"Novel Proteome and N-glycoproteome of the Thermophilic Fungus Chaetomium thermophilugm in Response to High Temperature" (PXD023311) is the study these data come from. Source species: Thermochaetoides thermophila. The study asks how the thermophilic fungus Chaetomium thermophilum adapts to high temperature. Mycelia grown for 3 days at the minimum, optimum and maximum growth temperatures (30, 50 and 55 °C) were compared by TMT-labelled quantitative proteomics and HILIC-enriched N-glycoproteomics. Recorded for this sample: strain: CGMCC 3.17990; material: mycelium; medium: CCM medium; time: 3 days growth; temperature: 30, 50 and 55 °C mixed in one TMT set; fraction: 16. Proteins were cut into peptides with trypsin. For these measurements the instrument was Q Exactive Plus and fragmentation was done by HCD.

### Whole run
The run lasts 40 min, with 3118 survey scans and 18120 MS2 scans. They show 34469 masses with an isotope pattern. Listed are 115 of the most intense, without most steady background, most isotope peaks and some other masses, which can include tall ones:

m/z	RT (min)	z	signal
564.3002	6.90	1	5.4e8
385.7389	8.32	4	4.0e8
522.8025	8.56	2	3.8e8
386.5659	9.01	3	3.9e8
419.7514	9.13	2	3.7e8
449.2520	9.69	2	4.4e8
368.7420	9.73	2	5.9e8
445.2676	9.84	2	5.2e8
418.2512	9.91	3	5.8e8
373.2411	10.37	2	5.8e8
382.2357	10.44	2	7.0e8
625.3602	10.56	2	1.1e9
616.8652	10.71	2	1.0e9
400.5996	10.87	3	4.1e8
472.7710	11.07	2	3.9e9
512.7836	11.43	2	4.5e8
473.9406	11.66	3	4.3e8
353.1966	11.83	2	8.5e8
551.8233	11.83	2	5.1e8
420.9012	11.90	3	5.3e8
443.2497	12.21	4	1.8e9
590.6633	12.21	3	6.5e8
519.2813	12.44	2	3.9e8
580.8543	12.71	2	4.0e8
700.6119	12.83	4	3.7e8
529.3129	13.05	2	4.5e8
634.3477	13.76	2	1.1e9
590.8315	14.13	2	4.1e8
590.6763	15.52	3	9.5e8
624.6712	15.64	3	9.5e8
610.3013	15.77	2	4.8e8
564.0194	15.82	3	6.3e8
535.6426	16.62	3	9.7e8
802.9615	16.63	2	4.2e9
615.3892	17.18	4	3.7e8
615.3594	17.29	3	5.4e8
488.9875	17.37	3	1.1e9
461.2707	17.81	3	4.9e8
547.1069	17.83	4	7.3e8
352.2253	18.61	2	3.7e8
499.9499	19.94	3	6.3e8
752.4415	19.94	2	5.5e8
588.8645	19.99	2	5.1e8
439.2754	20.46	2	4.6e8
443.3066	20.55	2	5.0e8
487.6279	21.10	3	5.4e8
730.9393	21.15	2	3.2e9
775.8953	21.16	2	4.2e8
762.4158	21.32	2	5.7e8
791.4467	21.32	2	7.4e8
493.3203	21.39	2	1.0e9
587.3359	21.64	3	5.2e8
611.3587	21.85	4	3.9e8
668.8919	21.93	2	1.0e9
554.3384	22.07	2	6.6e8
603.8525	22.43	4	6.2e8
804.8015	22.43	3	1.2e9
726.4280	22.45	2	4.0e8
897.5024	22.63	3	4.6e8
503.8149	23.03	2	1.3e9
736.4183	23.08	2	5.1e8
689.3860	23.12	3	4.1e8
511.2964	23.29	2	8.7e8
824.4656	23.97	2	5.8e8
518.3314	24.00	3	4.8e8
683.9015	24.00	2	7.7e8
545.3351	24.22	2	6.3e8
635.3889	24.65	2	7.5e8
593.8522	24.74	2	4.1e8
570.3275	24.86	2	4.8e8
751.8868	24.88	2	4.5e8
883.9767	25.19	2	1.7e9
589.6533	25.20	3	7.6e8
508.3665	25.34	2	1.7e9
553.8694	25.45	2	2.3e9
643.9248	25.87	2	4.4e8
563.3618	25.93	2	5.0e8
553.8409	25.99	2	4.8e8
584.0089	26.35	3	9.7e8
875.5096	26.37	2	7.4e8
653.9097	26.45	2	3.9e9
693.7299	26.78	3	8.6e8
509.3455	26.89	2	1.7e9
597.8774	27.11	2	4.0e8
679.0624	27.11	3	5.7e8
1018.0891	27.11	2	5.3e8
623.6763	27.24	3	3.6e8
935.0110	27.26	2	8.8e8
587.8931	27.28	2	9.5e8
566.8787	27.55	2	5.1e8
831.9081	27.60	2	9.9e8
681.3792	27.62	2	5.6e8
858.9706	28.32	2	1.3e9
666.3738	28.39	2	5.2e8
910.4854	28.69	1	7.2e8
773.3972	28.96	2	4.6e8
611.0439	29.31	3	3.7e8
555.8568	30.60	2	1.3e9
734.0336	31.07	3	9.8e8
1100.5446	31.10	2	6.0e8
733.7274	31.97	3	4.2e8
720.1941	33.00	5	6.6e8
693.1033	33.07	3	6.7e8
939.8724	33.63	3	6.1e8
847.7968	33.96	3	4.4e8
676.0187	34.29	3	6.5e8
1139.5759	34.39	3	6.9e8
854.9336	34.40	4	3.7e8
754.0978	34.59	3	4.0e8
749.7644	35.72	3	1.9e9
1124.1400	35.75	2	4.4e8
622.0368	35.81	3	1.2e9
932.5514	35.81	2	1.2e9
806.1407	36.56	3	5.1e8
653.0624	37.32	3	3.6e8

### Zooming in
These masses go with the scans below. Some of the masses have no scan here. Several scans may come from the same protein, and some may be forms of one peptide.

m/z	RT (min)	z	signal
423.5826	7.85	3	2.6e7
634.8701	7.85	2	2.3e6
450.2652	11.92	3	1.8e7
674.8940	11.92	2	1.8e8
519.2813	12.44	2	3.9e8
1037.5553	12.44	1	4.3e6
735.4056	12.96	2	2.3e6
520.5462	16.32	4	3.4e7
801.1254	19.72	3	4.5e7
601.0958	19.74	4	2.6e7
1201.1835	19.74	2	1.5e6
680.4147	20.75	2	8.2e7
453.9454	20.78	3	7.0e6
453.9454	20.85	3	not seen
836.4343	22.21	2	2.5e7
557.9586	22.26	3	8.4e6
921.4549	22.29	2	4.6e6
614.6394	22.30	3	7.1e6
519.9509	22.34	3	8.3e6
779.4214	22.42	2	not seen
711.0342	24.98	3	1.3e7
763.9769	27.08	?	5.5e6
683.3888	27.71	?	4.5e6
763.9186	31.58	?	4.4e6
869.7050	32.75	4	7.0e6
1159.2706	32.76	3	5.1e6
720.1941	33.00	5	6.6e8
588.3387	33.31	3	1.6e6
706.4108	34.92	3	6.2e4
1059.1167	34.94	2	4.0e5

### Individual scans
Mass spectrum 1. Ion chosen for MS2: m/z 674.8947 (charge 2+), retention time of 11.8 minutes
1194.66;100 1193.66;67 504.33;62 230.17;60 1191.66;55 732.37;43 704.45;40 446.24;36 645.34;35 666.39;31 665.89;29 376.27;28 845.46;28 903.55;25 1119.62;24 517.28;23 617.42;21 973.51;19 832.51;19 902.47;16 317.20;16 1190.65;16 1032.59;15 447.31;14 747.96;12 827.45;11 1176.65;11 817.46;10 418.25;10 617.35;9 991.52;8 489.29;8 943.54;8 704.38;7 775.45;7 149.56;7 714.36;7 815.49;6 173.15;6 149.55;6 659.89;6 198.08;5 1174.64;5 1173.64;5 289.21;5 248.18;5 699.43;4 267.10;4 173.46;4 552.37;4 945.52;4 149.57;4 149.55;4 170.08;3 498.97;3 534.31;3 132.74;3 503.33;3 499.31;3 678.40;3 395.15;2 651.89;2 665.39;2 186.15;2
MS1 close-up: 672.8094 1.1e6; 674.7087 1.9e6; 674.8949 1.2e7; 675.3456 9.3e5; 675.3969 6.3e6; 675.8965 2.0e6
Peptide candidates: {"(+229.16)-SEAQSIGAK(+229.16)": 0.99}
Source protein: 60S ribosomal protein l30-like protein (CTHT_0063820, G0SEI0, Chaetomium thermophilum)
Peak labels:
y1 376.27
y2 447.31
y3 504.33
y4 617.42
y5 704.45
y6 832.51
y7 903.55
y8 1032.59
b1 317.20
b2 446.24
b3 517.28
b4 645.34
b5 732.37
b6 845.46
b7 902.47
b8 973.51
y6-NH3 815.49
b5-H2O 714.36
b6-H2O 827.45
a1 289.21
a2 418.25
a3 489.29
a4 617.35
a5 704.38
a6 817.46
a8 945.52
precursor-H2O^2 665.89
precursor-NH3^2 666.39
whole tag 230.17

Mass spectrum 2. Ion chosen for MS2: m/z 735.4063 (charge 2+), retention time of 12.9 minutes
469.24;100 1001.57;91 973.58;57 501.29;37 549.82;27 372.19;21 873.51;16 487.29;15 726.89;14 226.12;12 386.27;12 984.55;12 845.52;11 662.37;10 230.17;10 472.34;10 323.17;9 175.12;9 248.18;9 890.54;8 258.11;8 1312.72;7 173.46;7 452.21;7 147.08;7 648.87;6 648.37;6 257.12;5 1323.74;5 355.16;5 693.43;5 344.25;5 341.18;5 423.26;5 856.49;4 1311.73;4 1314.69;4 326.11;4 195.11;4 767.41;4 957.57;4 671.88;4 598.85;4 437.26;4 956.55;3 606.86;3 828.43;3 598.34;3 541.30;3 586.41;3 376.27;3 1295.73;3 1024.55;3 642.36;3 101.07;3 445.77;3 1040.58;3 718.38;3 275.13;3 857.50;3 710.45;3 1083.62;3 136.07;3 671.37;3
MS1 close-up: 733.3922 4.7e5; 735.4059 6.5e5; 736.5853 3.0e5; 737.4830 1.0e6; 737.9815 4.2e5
Peptide candidates: {"(+229.16)-RPLNYQPPQQ": 0.99}
Source protein: Cyclin-dependent kinases regulatory subunit (CTHT_0058520, G0SCV6, Chaetomium thermophilum)
Peak labels:
y1 147.08
y2 275.13
y3 372.19
y4 469.24
b1 386.27
b4 710.45
b5 873.51
b5^2 437.26
b6 1001.57
b6^2 501.29
b7^2 549.82
b8^2 598.34
b9 1323.74
b9^2 662.37
y2-H2O 257.12
y2-NH3 258.11
y3-NH3 355.16
y4-NH3 452.21
b4-NH3 693.43
b5-NH3 856.49
b6-NH3 984.55
b7-NH3^2 541.30
a5 845.52
a6 973.58
precursor-NH3^2 726.89
int PP 195.11
int QP 226.12
int QPP 323.17
imm. Q 101.07
imm. Y 136.07
whole tag 230.17
b8^2+i 598.85

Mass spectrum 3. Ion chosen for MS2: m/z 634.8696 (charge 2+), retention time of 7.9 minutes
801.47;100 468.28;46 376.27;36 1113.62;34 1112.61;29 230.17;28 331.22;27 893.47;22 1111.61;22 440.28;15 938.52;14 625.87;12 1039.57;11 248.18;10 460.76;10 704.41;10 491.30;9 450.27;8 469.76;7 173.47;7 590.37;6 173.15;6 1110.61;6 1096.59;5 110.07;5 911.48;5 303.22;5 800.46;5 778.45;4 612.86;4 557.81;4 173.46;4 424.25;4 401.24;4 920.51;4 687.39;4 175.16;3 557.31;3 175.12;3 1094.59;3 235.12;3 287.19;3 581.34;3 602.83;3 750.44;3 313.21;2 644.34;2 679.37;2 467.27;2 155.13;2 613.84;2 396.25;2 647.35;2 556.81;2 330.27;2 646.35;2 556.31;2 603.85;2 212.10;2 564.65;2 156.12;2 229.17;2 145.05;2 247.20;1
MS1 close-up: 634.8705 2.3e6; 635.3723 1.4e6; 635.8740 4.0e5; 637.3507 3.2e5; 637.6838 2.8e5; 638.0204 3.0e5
Peptide candidates: {"(+229.16)-THPNVDK(+229.16)": 0.99}
Source protein: Coatomer subunit delta (CTHT_0026330, G0S6I4, Chaetomium thermophilum)
Peak labels:
y1 376.27
y2 491.30
y3 590.37
y4 704.41
y5 801.47
y5^2 401.24
y6 938.52
y6^2 469.76
b1 331.22
b2 468.28
b4 679.37
b5 778.45
b6 893.47
y4-NH3 687.39
y6-H2O 920.51
y6-H2O^2 460.76
b2-H2O 450.27
a1 303.22
a2 440.28
a5 750.44
precursor-H2O^2 625.87
int PN 212.10
int HP 235.12
imm. H 110.07
whole tag 230.17

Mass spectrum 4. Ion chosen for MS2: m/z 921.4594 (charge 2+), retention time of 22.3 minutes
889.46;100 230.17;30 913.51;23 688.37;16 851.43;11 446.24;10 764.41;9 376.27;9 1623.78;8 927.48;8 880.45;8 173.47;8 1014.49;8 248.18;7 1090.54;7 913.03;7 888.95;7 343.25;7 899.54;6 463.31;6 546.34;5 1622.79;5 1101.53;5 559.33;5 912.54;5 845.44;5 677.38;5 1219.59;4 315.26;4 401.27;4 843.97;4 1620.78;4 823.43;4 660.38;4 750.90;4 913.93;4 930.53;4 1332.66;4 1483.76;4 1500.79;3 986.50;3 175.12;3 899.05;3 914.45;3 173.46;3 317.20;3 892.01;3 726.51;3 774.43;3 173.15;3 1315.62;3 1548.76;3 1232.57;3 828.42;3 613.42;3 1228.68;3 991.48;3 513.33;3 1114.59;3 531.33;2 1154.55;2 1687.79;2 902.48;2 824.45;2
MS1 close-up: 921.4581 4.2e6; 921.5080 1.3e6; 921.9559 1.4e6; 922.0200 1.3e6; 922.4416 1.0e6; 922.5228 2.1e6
Peptide candidates: {"(+229.16)-SELEYYSMM(+15.99)SK(+229.16)": 0.90, "(+229.16)-SELEYYSM(+15.99)MSK(+229.16)": 0.10}
Same sequence; the site is what is uncertain.
Source protein: 60S ribosomal protein l30-like protein (CTHT_0063820, G0SEI0, Chaetomium thermophilum)
Peak labels (top candidate):
y1 376.27
y2 463.31
y5 828.42
y6 991.48
y7 1154.55
b1 317.20
b2 446.24
b3 559.33
b4 688.37
b5 851.43
b6 1014.49
b7 1101.53
b8 1232.57
y3-CH4SO 546.34
y4-CH4SO 677.38
y5-CH4SO 764.41
y6-CH4SO 927.48
y7-CH4SO 1090.54
y8-CH4SO 1219.59
y9-CH4SO 1332.66
a3 531.33
a4 660.38
a5 823.43
a6 986.50
precursor-CH4SO^2 889.46
whole tag 230.17

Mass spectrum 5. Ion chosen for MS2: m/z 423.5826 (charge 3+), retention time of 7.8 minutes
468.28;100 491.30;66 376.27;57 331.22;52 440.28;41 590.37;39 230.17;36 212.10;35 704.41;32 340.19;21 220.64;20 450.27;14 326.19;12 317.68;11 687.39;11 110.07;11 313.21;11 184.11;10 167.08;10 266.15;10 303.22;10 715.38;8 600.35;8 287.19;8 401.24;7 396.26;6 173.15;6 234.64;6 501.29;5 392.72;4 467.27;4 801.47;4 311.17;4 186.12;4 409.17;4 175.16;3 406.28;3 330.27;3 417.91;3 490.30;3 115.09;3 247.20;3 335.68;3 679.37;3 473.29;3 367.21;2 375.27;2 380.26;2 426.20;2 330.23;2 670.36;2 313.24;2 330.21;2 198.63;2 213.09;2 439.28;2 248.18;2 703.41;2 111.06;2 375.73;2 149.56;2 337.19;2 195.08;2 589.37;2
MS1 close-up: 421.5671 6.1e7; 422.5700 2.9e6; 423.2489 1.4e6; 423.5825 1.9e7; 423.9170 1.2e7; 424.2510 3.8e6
Same neutral mass as scan 3, at another charge and at about the same time. Shared peaks include scan 3's b2, b4, y1, y2, y3, y4, y5 and y5^2.
Peptide candidates: {"(+229.16)-THPNVDK(+229.16)": 0.99}
Source protein: Coatomer subunit delta (CTHT_0026330, G0S6I4, Chaetomium thermophilum)
Peak labels:
y1 376.27
y2 491.30
y3 590.37
y4 704.41
y5 801.47
y5^2 401.24
b1 331.22
b2 468.28
b2^2 234.64
b4 679.37
b4^2 340.19
y2-H2O 473.29
y4-NH3 687.39
y5-NH3^2 392.72
b2-H2O 450.27
a1 303.22
a2 440.28
precursor-NH3^3 417.91
int PN-CO 184.11
int PN 212.10
int PNV 311.17
int PNVD 426.20
imm. H 110.07
whole tag 230.17

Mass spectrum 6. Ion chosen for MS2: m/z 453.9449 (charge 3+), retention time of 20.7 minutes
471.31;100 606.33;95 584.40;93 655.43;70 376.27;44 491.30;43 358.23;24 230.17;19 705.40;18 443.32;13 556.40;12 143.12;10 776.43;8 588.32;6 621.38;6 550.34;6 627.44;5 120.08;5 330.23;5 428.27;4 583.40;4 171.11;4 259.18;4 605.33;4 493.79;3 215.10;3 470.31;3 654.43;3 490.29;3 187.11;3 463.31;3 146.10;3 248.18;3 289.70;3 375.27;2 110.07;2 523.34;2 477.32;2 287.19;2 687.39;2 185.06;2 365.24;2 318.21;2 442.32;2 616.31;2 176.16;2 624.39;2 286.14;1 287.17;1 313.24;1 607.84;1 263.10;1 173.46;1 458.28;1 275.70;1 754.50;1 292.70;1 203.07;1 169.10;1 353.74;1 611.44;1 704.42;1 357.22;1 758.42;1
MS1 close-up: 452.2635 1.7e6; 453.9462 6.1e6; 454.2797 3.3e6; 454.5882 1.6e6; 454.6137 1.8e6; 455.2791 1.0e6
Peptide candidates: {"(+229.16)-GALIAVDDK(+229.16)": 0.99}
Source protein: Glutamate dehydrogenase (CTHT_0027970, G0S7F6, Chaetomium thermophilum)
Peak labels:
y1 376.27
y2 491.30
y3 606.33
y4 705.40
y5 776.43
b1 287.19
b2 358.23
b3 471.31
b4 584.40
b5 655.43
b6 754.50
y3-H2O 588.32
y4-H2O 687.39
y5-H2O 758.42
a2 330.23
a3 443.32
a4 556.40
a5 627.44
int AV-CO 143.12
int AV 171.11
int VD-CO 187.11
int VD 215.10
int AVD 286.14
whole tag 230.17

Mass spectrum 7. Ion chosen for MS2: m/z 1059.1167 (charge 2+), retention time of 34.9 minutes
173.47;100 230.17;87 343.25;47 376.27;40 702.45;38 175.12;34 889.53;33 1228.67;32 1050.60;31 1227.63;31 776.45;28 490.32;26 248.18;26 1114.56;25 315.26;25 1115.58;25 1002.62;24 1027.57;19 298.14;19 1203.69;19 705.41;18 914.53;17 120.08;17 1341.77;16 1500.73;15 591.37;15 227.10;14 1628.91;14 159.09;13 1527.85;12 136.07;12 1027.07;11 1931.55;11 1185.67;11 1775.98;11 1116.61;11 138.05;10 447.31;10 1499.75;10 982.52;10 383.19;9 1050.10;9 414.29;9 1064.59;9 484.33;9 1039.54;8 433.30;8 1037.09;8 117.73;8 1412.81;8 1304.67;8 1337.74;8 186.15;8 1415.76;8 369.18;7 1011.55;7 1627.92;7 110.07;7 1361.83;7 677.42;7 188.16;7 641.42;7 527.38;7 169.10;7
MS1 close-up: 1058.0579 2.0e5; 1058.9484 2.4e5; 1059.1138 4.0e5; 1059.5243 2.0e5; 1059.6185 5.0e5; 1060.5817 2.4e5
Peptide candidates: {"(+229.16)-IFTNALLSNPDITSLIR": 0.90}
Source protein: DASH complex subunit SPC34 (SPC34, G0S2A3, Chaetomium thermophilum)
Peak labels:
y1 175.12
y6 702.45
y8 914.53
y12 1341.77
y13 1412.81
b1 343.25
b2 490.32
b3 591.37
b4 705.41
b5 776.45
b6 889.53
b7 1002.62
b9 1203.69
b11 1415.76
y9-NH3 1011.55
b9-H2O 1185.67
a1 315.26
a4 677.42
precursor-H2O^2 1050.10
precursor-NH3^2 1050.60
imm. F 120.08
whole tag 230.17

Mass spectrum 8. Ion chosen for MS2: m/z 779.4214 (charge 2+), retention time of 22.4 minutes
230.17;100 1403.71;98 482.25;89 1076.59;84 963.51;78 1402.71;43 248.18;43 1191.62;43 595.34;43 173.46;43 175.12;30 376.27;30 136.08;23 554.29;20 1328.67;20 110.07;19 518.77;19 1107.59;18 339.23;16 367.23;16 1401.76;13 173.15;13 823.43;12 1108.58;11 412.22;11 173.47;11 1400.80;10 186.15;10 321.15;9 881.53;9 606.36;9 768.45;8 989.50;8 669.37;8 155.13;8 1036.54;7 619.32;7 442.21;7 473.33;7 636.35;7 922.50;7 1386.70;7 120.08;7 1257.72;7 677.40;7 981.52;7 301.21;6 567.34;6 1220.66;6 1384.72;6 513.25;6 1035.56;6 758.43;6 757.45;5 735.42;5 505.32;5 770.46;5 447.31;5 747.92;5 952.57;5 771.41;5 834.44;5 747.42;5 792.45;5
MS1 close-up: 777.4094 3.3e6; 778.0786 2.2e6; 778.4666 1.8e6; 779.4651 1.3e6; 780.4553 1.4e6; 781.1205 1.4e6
Peptide candidates: {"(+229.16)-HDLPMVNALYR": 0.99}
Source protein: Indoleamine 2,3-dioxygenase-like protein (CTHT_0051700, G0SDG5, Chaetomium thermophilum)
Peak labels:
y1 175.12
y5 636.35
y8 963.51
y9 1076.59
y10 1191.62
b1 367.23
b2 482.25
b3 595.34
b5 823.43
b5^2 412.22
b6 922.50
b7 1036.54
b7^2 518.77
b8 1107.59
b8^2 554.29
b9 1220.66
y2-NH3 321.15
y5-NH3 619.32
a1 339.23
a3 567.34
int PMVN 442.21
int PMVNA 513.25
imm. H 110.07
imm. Y 136.08
whole tag 230.17

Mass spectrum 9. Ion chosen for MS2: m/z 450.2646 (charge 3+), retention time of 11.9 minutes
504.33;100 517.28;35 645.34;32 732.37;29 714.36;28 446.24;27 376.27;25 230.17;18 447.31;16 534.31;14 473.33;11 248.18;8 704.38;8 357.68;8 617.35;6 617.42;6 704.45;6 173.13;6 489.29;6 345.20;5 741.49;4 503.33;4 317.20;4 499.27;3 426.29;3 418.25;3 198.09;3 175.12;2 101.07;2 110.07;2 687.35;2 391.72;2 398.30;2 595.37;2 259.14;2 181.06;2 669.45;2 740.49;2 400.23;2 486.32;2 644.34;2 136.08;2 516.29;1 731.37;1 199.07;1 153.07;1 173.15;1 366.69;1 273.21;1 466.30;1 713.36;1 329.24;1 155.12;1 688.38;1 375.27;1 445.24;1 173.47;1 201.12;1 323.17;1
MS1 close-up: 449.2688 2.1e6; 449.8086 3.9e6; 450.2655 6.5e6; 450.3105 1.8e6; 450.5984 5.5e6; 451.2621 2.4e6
Same neutral mass as scan 1, in a different charge state and at about the same time. Shared peaks include scan 1's b3, b4, b5, y1, y2, y3, y4 and y5.
Peptide candidates: {"(+229.16)-SEAQSIGAK(+229.16)": 0.99}
Source protein: 60S ribosomal protein l30-like protein (CTHT_0063820, G0SEI0, Chaetomium thermophilum)
Peak labels:
y1 376.27
y2 447.31
y3 504.33
y4 617.42
y5 704.45
b1 317.20
b2 446.24
b3 517.28
b4 645.34
b5 732.37
y3-H2O 486.32
b3-H2O 499.27
b5-H2O 714.36
a2 418.25
a3 489.29
a4 617.35
a5 704.38
int SI-CO 173.13
int SI 201.12
imm. Q 101.07
whole tag 230.17

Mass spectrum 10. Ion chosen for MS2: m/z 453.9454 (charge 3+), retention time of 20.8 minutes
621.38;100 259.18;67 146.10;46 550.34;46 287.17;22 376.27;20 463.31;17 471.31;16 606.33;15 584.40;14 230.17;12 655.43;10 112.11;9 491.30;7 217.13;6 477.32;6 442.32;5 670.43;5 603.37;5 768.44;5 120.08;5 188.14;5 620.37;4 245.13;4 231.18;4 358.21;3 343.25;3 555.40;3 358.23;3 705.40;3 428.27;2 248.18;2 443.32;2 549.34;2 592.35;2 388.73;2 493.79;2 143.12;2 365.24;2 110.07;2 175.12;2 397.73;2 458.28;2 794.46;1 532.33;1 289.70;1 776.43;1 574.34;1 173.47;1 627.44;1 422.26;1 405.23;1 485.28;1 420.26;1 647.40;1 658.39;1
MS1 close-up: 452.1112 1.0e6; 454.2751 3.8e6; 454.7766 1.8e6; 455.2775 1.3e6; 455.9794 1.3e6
Same precursor as scan 6 and at about the same time. Shared peaks include that scan's b3, b4, b5, y1, y2, y3, y4 and y5.
Peptide candidates: {"(+229.16)-GALIAVDDK(+229.16)": 0.99}
Source protein: Glutamate dehydrogenase (CTHT_0027970, G0S7F6, Chaetomium thermophilum)
Peak labels:
y1 376.27
y2 491.30
y3 606.33
y4 705.40
y5 776.43
b2 358.23
b3 471.31
b4 584.40
b5 655.43
a3 443.32
a5 627.44
whole tag 230.17

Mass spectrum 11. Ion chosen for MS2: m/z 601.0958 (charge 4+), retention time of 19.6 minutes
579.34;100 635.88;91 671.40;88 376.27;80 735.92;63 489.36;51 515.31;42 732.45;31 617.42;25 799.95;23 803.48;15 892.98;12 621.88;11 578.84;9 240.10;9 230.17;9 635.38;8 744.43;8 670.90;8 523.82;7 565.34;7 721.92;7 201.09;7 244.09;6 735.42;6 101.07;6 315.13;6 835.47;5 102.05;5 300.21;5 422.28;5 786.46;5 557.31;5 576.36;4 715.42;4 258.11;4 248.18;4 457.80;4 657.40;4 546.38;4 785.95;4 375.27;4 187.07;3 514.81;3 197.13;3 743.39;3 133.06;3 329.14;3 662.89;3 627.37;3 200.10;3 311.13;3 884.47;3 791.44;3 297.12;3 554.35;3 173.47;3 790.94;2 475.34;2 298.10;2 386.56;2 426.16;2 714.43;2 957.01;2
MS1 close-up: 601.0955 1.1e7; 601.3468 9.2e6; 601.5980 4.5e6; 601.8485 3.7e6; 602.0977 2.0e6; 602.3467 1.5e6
Peptide candidates: {"(+229.16)-K(+229.16)QQADQLAEQADQLK(+229.16)": 0.99}
Source protein: Histidine--tRNA ligase, mitochondrial (CTHT_0057790, G0SCM8, Chaetomium thermophilum)
Peak labels:
y1 376.27
y2 489.36
y3 617.42
y4 732.45
y5 803.48
b3^2 422.28
b4^2 457.80
b5^2 515.31
b6^2 579.34
b7^2 635.88
b8^2 671.40
b9^2 735.92
b10^2 799.95
b11^2 835.47
b12^2 892.98
b13^2 957.01
y4-H2O 714.43
y4-NH3 715.42
y5-NH3 786.46
y8-H2O^2 557.31
b7-NH3^2 627.37
b8-NH3^2 662.89
b10-H2O^2 790.94
b10-NH3^2 791.44
b12-NH3^2 884.47
int AD 187.07
int QA 200.10
int AE 201.09
int EQ-H2O 240.10
int DQ 244.09
int EQ 258.11
int AEQ-H2O 311.13
int QAD 315.13
int AEQ 329.14
imm. Q 101.07
imm. E 102.05
whole tag 230.17

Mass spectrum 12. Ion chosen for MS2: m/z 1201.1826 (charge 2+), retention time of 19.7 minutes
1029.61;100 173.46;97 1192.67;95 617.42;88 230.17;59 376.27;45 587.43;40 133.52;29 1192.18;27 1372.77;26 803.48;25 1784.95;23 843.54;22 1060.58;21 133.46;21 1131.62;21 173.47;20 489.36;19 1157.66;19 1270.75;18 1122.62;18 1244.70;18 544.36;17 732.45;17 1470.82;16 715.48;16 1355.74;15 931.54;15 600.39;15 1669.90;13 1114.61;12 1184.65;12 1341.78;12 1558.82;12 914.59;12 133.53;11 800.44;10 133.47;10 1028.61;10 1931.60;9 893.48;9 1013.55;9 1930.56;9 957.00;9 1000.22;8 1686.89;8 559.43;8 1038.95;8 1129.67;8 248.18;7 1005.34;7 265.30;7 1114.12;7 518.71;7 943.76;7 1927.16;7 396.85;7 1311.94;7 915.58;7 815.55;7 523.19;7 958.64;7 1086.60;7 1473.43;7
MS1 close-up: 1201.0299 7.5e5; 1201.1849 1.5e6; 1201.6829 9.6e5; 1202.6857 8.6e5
Same neutral mass as scan 11, at another charge and at about the same time. The peaks in common include scan 11's b13^2, y1, y2, y3, y4 and y5.
Peptide candidates: {"(+229.16)-K(+229.16)QQADQLAEQADQLK(+229.16)": 0.99}
Source protein: Histidine--tRNA ligase, mitochondrial (CTHT_0057790, G0SCM8, Chaetomium thermophilum)
Peak labels:
y1 376.27
y2 489.36
y3 617.42
y4 732.45
y5 803.48
y6 931.54
y7 1060.58
y8 1131.62
y9 1244.70
y10 1372.77
y12 1558.82
y13 1686.89
b1 587.43
b2 715.48
b3 843.54
b4 914.59
b5 1029.61
b6 1157.66
b7 1270.75
b8 1341.78
b9 1470.82
b11 1669.90
b12 1784.95
b13^2 957.00
b14^2 1013.55
y3-NH3 600.39
y10-NH3 1355.74
a1 559.43
a3 815.55
a6 1129.67
precursor-H2O^2 1192.18
precursor-NH3^2 1192.67
whole tag 230.17

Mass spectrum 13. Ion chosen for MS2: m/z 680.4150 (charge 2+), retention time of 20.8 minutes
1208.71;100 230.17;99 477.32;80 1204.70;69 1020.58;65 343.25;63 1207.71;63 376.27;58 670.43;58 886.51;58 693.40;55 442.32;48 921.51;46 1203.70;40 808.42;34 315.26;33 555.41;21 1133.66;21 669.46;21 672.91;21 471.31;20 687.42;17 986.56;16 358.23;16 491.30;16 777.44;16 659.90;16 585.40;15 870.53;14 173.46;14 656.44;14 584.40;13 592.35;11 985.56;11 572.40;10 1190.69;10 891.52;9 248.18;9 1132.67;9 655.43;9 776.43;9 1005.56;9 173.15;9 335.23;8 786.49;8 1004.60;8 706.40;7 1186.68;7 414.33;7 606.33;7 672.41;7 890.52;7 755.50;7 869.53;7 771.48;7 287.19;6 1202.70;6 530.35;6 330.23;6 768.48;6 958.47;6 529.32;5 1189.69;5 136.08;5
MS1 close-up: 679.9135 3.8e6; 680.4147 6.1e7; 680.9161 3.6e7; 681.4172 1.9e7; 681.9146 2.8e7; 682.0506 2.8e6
Same neutral mass as scan 10, in a different charge state and at about the same time. The peaks in common include scan 10's b2, b3, b4, b5, y1, y2, y3 and y5.
Peptide candidates: {"(+229.16)-GALIAVDDK(+229.16)": 0.90}
Source protein: Glutamate dehydrogenase (CTHT_0027970, G0S7F6, Chaetomium thermophilum)
Peak labels:
y1 376.27
y2 491.30
y3 606.33
y5 776.43
b1 287.19
b2 358.23
b3 471.31
b4 584.40
b5 655.43
b7 869.53
a2 330.23
whole tag 230.17

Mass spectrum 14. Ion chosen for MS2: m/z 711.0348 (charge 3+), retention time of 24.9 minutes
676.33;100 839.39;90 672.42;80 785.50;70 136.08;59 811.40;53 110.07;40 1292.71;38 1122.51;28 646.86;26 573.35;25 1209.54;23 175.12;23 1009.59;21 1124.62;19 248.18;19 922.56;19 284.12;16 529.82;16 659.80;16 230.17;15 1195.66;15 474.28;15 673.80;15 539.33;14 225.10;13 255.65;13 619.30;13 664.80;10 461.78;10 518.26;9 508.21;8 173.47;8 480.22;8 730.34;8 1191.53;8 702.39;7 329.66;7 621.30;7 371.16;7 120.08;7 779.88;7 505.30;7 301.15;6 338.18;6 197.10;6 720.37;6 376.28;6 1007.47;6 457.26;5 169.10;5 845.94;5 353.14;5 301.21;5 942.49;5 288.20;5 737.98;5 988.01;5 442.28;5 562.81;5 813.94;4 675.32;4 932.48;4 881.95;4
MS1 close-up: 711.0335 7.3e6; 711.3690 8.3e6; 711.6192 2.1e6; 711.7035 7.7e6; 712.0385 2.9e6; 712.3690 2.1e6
Peptide candidates: {"(+229.16)-AGC(+57.02)TGYPADSHIVVWLR": 0.99}
Source protein: Cytochrome c oxidase subunit 4, mitochondrial (CTHT_0072400, G0SFW7, Chaetomium thermophilum)
Peak labels:
y1 175.12
y2 288.20
y3 474.28
y4 573.35
y5 672.42
y6 785.50
y7 922.56
y7^2 461.78
y8 1009.59
y8^2 505.30
y9 1124.62
y9^2 562.81
y10 1195.66
y11 1292.71
y11^2 646.86
b1 301.21
b3 518.26
b4 619.30
b5 676.33
b6 839.39
b8 1007.47
b9 1122.51
b10 1209.54
b11^2 673.80
b12^2 730.34
b13^2 779.88
y3-NH3 457.26
b10-H2O 1191.53
b11-H2O^2 664.80
a6 811.40
int PA 169.10
int SH-CO 197.10
int SH 225.10
int PAD 284.12
int SHI 338.18
int PADS 371.16
int PADSH 508.21
int PADSHI 621.30
imm. H 110.07
imm. Y 136.08
whole tag 230.17

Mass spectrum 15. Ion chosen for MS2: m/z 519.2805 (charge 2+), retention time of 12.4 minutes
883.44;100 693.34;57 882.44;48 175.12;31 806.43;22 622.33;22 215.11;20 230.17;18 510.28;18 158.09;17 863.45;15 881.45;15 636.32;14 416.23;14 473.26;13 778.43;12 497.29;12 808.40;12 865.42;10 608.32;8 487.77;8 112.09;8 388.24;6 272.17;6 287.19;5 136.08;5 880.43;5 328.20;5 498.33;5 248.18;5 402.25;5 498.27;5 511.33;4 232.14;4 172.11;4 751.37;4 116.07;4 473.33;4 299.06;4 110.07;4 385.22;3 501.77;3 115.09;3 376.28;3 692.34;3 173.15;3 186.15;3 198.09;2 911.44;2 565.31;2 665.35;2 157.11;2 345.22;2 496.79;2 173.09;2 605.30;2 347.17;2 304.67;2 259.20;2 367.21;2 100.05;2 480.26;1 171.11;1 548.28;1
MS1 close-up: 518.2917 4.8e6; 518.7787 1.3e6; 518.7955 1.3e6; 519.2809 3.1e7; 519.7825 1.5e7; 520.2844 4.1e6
Peptide candidates: {"(+229.16)-GEGYGLGR": 0.99}
Source protein: Indoleamine 2,3-dioxygenase-like protein (CTHT_0051700, G0SDG5, Chaetomium thermophilum)
Peak labels:
y1 175.12
y2 232.14
y3 345.22
y4 402.25
y5 565.31
y6 622.33
y7 751.37
b1 287.19
b2 416.23
b3 473.26
b4 636.32
b5 693.34
b6 806.43
b7 863.45
y1-H2O 157.11
y1-NH3 158.09
y2-NH3 215.11
y3-NH3 328.20
y4-NH3 385.22
y5-NH3 548.28
y6-NH3 605.30
a1 259.20
a2 388.24
a4 608.32
a5 665.35
a6 778.43
precursor-H2O^2 510.28
int GL 171.11
imm. R-NH3 112.09
imm. Y 136.08
whole tag 230.17

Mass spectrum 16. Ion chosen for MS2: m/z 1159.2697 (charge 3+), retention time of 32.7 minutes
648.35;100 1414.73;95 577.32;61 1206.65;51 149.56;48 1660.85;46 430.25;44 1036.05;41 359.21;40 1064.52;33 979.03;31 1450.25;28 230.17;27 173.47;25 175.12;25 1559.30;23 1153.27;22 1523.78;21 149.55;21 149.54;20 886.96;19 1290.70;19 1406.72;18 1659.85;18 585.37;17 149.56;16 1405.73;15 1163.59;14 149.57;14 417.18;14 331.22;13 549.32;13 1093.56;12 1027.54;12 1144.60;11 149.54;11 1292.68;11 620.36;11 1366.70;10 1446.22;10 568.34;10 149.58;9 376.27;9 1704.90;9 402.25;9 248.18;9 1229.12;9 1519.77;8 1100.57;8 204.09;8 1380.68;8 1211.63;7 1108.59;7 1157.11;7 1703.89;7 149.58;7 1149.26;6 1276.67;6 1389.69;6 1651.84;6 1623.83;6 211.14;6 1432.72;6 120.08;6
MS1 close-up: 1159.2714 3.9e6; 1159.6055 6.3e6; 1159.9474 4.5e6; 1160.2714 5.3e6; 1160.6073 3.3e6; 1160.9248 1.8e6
Peptide candidates: {"(+229.16)-EAFAPFGDVIENPRPTTNPSSFSSLPLLSR": 0.99}
Source protein: Ureidoglycolate hydrolase-like protein (CTHT_0046340, G0S9L7, Chaetomium thermophilum)
Peak labels:
y1 175.12
y5 585.37
y12 1290.70
y16 1703.89
y18^2 979.03
y19^2 1036.05
y20^2 1100.57
y21^2 1157.11
y22^2 1206.65
y24^2 1292.68
y26^2 1414.73
y27^2 1450.25
y28^2 1523.78
y29^2 1559.30
b1 359.21
b2 430.25
b3 577.32
b4 648.35
b8 1064.52
b9 1163.59
b10 1276.67
b11 1405.73
b12 1519.77
b14^2 886.96
b18^2 1093.56
b21^2 1229.12
b24^2 1389.69
b25^2 1446.22
y5-NH3 568.34
b24-H2O^2 1380.68
a1 331.22
a2 402.25
a3 549.32
a4 620.36
precursor-H2O^3 1153.27
int LP 211.14
int PFGD 417.18
imm. F 120.08
whole tag 230.17
y16+i 1704.90

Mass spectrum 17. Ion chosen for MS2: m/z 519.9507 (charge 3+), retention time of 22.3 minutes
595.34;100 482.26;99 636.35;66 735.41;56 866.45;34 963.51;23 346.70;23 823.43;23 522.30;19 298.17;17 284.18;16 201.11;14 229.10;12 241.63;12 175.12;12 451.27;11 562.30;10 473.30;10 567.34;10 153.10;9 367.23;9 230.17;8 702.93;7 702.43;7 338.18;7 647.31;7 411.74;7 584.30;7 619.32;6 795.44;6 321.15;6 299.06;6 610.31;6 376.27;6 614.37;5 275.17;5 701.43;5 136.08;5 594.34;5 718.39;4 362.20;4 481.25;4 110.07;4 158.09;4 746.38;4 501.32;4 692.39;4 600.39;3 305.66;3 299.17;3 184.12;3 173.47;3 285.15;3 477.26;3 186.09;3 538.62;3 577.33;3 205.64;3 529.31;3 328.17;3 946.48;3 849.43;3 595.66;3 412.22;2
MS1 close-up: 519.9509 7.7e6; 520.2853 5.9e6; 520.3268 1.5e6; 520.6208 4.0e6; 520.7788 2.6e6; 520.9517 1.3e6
Same neutral mass as scan 8, in a different charge state and at about the same time. Shared peaks include scan 8's b1, b2, b3, b5, b5^2, y1, y5 and y8.
Peptide candidates: {"(+229.16)-HDLPMVNALYR": 0.99}
Source protein: Indoleamine 2,3-dioxygenase-like protein (CTHT_0051700, G0SDG5, Chaetomium thermophilum)
Peak labels:
y1 175.12
y2 338.18
y3 451.27
y4 522.30
y5 636.35
y6 735.41
y7 866.45
y8 963.51
b1 367.23
b1^2 184.12
b2 482.26
b2^2 241.63
b3 595.34
b3^2 298.17
b4 692.39
b4^2 346.70
b5 823.43
b5^2 412.22
y1-NH3 158.09
y2-NH3 321.15
y5-NH3 619.32
y6-NH3 718.39
y7-NH3 849.43
y8-NH3 946.48
b3-H2O 577.33
a3 567.34
a5 795.44
int NA 186.09
int PM-CO 201.11
int PM 229.10
int VNA 285.15
int NAL 299.17
int PMV 328.17
imm. H 110.07
imm. Y 136.08
whole tag 230.17

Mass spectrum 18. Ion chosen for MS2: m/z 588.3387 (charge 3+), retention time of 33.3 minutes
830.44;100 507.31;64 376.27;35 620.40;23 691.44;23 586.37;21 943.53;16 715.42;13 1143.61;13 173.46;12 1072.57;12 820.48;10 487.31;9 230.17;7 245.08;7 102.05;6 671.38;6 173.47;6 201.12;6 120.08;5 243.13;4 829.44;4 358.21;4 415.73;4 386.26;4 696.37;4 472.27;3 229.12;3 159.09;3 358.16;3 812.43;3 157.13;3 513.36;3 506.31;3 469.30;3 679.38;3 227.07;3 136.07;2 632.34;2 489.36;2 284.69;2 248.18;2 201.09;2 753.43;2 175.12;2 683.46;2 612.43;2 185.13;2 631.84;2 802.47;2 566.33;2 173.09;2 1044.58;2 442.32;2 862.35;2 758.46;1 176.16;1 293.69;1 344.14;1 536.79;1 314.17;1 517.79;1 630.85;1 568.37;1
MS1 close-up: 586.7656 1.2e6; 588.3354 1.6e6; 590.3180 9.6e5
Peptide candidates: {"(+229.16)-GVTVEDIEAIMK(+229.16)": 0.99}
Source protein: Glutamate dehydrogenase (CTHT_0027970, G0S7F6, Chaetomium thermophilum)
Peak labels:
y1 376.27
y2 507.31
y3 620.40
y4 691.44
y5 820.48
b2 386.26
b3 487.31
b4 586.37
b5 715.42
b6 830.44
b7 943.53
b8 1072.57
b9 1143.61
y5-H2O 802.47
b3-H2O 469.30
b4-H2O 568.37
b6-H2O 812.43
a8 1044.58
int AI-CO 157.13
int EA-CO 173.09
int AI 185.13
int EA 201.09
int VT 201.12
int ED-H2O 227.07
int VE 229.12
int IE 243.13
int ED 245.08
int IEA 314.17
int VED 344.14
int EDI 358.16
imm. E 102.05
whole tag 230.17

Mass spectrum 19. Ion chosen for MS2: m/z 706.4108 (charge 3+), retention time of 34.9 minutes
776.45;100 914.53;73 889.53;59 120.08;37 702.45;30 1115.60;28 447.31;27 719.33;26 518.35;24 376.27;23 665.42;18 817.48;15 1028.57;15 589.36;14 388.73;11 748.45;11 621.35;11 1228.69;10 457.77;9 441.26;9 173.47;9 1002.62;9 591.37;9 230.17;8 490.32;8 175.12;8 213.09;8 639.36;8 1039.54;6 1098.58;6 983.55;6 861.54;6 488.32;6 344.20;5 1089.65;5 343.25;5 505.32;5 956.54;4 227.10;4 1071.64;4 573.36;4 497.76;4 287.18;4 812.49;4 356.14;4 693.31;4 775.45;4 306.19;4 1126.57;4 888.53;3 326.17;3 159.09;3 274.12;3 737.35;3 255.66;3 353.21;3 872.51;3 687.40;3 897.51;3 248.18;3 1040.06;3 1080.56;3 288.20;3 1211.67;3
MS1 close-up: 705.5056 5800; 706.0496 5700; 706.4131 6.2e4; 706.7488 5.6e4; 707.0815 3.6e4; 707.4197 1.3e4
The same neutral mass as scan 7, in a different charge state and at about the same time. The peaks in common include that scan's b2, b3, b5, b6, b7, y1, y6 and y8.
Peptide candidates: {"(+229.16)-IFTNALLSNPDITSLIR": 0.99}
Source protein: DASH complex subunit SPC34 (SPC34, G0S2A3, Chaetomium thermophilum)
Peak labels:
y1 175.12
y2 288.20
y4 488.32
y5 589.36
y6 702.45
y7 817.48
y8 914.53
y8^2 457.77
y9 1028.57
y10 1115.60
y11 1228.69
b1 343.25
b2 490.32
b3 591.37
b5 776.45
b6 889.53
b7 1002.62
b8 1089.65
y10-NH3 1098.58
y11-NH3 1211.67
b3-H2O 573.36
b4-H2O 687.40
b6-NH3 872.51
b8-H2O 1071.64
a5 748.45
a6 861.54
int PD 213.09
int PDI 326.17
imm. F 120.08
whole tag 230.17

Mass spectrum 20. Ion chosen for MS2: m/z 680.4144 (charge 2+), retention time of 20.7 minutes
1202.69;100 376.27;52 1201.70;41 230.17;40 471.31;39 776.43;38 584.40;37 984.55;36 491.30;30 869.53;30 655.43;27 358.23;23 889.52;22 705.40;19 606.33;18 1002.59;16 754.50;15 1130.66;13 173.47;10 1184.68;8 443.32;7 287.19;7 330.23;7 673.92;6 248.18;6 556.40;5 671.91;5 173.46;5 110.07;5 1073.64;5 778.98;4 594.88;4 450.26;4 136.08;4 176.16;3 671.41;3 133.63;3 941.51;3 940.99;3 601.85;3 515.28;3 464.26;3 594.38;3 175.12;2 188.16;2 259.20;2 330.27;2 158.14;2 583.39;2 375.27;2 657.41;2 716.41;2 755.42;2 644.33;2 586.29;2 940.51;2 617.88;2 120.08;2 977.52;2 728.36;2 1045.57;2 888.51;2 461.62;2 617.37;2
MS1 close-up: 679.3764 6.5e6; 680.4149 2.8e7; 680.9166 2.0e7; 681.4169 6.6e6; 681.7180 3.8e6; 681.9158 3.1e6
The same neutral mass as scan 10, in a different charge state and at about the same time. Recurring here: that scan's b3, b4, b5, y1, y2, y3, y4 and y5.
Peptide candidates: {"(+229.16)-GALIAVDDK(+229.16)": 0.99}
Source protein: Glutamate dehydrogenase (CTHT_0027970, G0S7F6, Chaetomium thermophilum)
Peak labels:
y1 376.27
y2 491.30
y3 606.33
y4 705.40
y5 776.43
y6 889.52
y8 1073.64
b1 287.19
b2 358.23
b3 471.31
b4 584.40
b5 655.43
b6 754.50
b7 869.53
b8 984.55
a1 259.20
a2 330.23
a3 443.32
a4 556.40
precursor-H2O^2 671.41
whole tag 230.17

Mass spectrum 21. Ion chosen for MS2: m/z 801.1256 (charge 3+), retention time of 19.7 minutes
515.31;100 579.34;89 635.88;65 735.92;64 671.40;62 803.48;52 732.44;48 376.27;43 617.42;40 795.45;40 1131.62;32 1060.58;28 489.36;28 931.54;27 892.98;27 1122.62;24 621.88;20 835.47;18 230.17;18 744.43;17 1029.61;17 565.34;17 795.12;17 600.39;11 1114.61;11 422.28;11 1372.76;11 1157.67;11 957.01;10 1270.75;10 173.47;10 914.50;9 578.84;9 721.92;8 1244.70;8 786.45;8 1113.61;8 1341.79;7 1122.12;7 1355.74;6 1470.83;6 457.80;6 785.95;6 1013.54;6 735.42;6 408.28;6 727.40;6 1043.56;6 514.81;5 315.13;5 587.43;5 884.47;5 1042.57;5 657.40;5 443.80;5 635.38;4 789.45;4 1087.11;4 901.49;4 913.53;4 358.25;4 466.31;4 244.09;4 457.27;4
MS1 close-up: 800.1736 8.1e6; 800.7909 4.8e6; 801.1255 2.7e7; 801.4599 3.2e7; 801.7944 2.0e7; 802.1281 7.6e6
The same neutral mass as scan 11, in a different charge state and at about the same time. The peaks in common include that scan's b11^2, b12^2, b13^2, y1, y2, y3, y4 and y5.
Peptide candidates: {"(+229.16)-K(+229.16)QQADQLAEQADQLK(+229.16)": 0.99}
Source protein: Histidine--tRNA ligase, mitochondrial (CTHT_0057790, G0SCM8, Chaetomium thermophilum)
Peak labels:
y1 376.27
y2 489.36
y3 617.42
y4 732.44
y5 803.48
y6 931.54
y7 1060.58
y8 1131.62
y9 1244.70
y10 1372.76
b1 587.43
b2^2 358.25
b3^2 422.28
b4^2 457.80
b5 1029.61
b5^2 515.31
b6 1157.67
b6^2 579.34
b7 1270.75
b7^2 635.88
b8 1341.79
b8^2 671.40
b9 1470.83
b9^2 735.92
b11^2 835.47
b12^2 892.98
b13^2 957.01
b14^2 1013.54
y3-NH3 600.39
y5-NH3 786.45
y6-H2O 913.53
y6-H2O^2 457.27
y7-H2O 1042.57
y7-NH3 1043.56
y8-H2O 1113.61
y10-NH3 1355.74
b9-NH3^2 727.40
b12-NH3^2 884.47
precursor-H2O^3 795.12
precursor-NH3^3 795.45
int DQ 244.09
int QAD 315.13
whole tag 230.17
y8-H2O+i 1114.61

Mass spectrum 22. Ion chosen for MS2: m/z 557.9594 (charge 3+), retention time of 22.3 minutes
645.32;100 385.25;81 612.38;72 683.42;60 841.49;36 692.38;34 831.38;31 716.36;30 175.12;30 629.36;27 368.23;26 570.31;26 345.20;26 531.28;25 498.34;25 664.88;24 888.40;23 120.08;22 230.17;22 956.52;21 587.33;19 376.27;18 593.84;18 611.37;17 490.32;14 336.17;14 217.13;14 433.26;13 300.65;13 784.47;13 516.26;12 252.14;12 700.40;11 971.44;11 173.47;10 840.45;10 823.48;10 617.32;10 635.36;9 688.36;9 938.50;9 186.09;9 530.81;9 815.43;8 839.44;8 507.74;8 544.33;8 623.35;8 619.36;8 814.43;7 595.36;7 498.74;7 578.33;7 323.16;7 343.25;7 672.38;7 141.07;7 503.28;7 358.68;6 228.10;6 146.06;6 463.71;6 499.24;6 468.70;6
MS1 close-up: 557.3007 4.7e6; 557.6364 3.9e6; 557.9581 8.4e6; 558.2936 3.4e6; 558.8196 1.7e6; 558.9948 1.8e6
Peptide candidates: {"(+229.16)-DWNADGTANIPLR": 0.99}
Source protein: Putative thioredoxin protein (CTHT_0073130, G0SHR8, Chaetomium thermophilum)
Peak labels:
y1 175.12
y3 385.25
y4 498.34
y5 612.38
y6 683.42
y7 784.47
y8 841.49
y9 956.52
b1 345.20
b2 531.28
b3 645.32
b4 716.36
b5 831.38
b6 888.40
y3-NH3 368.23
y5-NH3 595.36
y8-H2O 823.48
y9-H2O 938.50
b7-H2O 971.44
a2 503.28
a3 617.32
a4 688.36
int NA 186.09
whole tag 230.17

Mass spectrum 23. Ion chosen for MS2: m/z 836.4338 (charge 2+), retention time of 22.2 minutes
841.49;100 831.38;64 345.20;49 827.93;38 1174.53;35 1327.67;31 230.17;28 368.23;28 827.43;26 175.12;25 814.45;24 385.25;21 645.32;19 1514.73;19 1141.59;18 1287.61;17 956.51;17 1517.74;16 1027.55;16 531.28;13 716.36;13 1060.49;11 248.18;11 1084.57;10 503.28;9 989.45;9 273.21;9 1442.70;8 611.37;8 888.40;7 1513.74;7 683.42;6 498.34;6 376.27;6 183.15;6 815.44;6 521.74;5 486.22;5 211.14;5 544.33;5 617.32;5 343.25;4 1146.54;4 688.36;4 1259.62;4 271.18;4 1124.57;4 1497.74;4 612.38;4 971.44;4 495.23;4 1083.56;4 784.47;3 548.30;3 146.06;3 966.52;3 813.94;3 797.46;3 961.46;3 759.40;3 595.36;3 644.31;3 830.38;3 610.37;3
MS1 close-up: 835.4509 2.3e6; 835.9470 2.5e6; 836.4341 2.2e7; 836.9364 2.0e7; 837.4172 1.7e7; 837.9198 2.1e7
Same neutral mass as scan 22, at another charge and at about the same time. Shared peaks include that scan's y1, y3, y4, y5, y6, y7, y8 and y9.
Peptide candidates: {"(+229.16)-DWNADGTANIPLR": 0.99}
Source protein: Putative thioredoxin protein (CTHT_0073130, G0SHR8, Chaetomium thermophilum)
Peak labels:
y1 175.12
y3 385.25
y4 498.34
y5 612.38
y6 683.42
y7 784.47
y8 841.49
y9 956.51
y10 1027.55
y11 1141.59
y12 1327.67
b1 345.20
b2 531.28
b3 645.32
b4 716.36
b5 831.38
b6 888.40
b7 989.45
b8 1060.49
b9 1174.53
b10 1287.61
y2-NH3 271.18
y3-NH3 368.23
y5-NH3 595.36
y11-NH3 1124.57
b7-H2O 971.44
a2 503.28
a3 617.32
a4 688.36
a7 961.46
a9 1146.54
a10 1259.62
precursor-H2O^2 827.43
precursor-NH3^2 827.93
int IP-CO 183.15
int IP 211.14
whole tag 230.17

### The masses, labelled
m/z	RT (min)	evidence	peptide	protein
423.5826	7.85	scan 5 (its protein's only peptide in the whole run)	(+229.16)-THPNVDK(+229.16)	Coatomer subunit delta (G0S6I4) (rests on one peptide)
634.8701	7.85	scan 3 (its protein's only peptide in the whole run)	(+229.16)-THPNVDK(+229.16)	Coatomer subunit delta (G0S6I4) (rests on one peptide)
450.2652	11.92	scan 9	(+229.16)-SEAQSIGAK(+229.16)	60S ribosomal protein l30-like protein (G0SEI0)
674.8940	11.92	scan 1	(+229.16)-SEAQSIGAK(+229.16)	60S ribosomal protein l30-like protein (G0SEI0)
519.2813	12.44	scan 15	(+229.16)-GEGYGLGR	Indoleamine 2,3-dioxygenase-like protein (G0SDG5)
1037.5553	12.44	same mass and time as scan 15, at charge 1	(+229.16)-GEGYGLGR	Indoleamine 2,3-dioxygenase-like protein (G0SDG5)
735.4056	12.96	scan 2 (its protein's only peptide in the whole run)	(+229.16)-RPLNYQPPQQ	Cyclin-dependent kinases regulatory subunit (G0SCV6) (rests on one peptide)
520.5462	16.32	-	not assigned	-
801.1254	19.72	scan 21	(+229.16)-K(+229.16)QQADQLAEQADQLK(+229.16)	Histidine--tRNA ligase, mitochondrial (G0SCM8)
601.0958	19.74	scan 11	(+229.16)-K(+229.16)QQADQLAEQADQLK(+229.16)	Histidine--tRNA ligase, mitochondrial (G0SCM8)
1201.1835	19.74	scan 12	(+229.16)-K(+229.16)QQADQLAEQADQLK(+229.16)	Histidine--tRNA ligase, mitochondrial (G0SCM8)
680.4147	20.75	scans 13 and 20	(+229.16)-GALIAVDDK(+229.16)	Glutamate dehydrogenase (G0S7F6)
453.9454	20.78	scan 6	(+229.16)-GALIAVDDK(+229.16)	Glutamate dehydrogenase (G0S7F6)
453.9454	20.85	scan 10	(+229.16)-GALIAVDDK(+229.16)	Glutamate dehydrogenase (G0S7F6)
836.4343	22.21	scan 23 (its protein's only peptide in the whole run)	(+229.16)-DWNADGTANIPLR	Putative thioredoxin protein (G0SHR8) (rests on one peptide)
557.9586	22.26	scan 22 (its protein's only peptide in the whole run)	(+229.16)-DWNADGTANIPLR	Putative thioredoxin protein (G0SHR8) (rests on one peptide)
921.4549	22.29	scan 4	(+229.16)-SELEYYSMM(+15.99)SK(+229.16) (site uncertain)	60S ribosomal protein l30-like protein (G0SEI0)
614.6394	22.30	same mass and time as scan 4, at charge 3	(+229.16)-SELEYYSMM(+15.99)SK(+229.16) (site uncertain)	60S ribosomal protein l30-like protein (G0SEI0)
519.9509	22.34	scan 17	(+229.16)-HDLPMVNALYR	Indoleamine 2,3-dioxygenase-like protein (G0SDG5)
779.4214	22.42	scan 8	(+229.16)-HDLPMVNALYR	Indoleamine 2,3-dioxygenase-like protein (G0SDG5)
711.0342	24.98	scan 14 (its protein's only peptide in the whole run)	(+229.16)-AGC(+57.02)TGYPADSHIVVWLR	Cytochrome c oxidase subunit 4, mitochondrial (G0SFW7) (rests on one peptide)
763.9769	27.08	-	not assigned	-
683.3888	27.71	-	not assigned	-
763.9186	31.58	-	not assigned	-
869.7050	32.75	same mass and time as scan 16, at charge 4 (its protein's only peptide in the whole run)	(+229.16)-EAFAPFGDVIENPRPTTNPSSFSSLPLLSR	Ureidoglycolate hydrolase-like protein (G0S9L7) (rests on one peptide)
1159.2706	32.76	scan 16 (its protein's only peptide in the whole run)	(+229.16)-EAFAPFGDVIENPRPTTNPSSFSSLPLLSR	Ureidoglycolate hydrolase-like protein (G0S9L7) (rests on one peptide)
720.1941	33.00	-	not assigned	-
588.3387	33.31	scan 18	(+229.16)-GVTVEDIEAIMK(+229.16)	Glutamate dehydrogenase (G0S7F6)
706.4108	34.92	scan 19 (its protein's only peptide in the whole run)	(+229.16)-IFTNALLSNPDITSLIR	SPC34 (rests on one peptide)
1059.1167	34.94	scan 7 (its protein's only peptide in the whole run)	(+229.16)-IFTNALLSNPDITSLIR	SPC34 (rests on one peptide)

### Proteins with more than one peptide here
- Scans 1, 4 and 9: 2 peptides of 60S ribosomal protein l30-like protein (CTHT_0063820, G0SEI0, Chaetomium thermophilum). These scans cover residues 8-16 and 57-67 of its 108 residues.
- Scans 6, 10, 13, 18 and 20: 2 peptides of Glutamate dehydrogenase (CTHT_0027970, G0S7F6, Chaetomium thermophilum). These scans cover residues 253-273 of its 451 residues.
- Scans 8, 15 and 17: 2 peptides of Indoleamine 2,3-dioxygenase-like protein (CTHT_0051700, G0SDG5, Chaetomium thermophilum). These scans cover residues 93-103 and 124-131 of its 477 residues.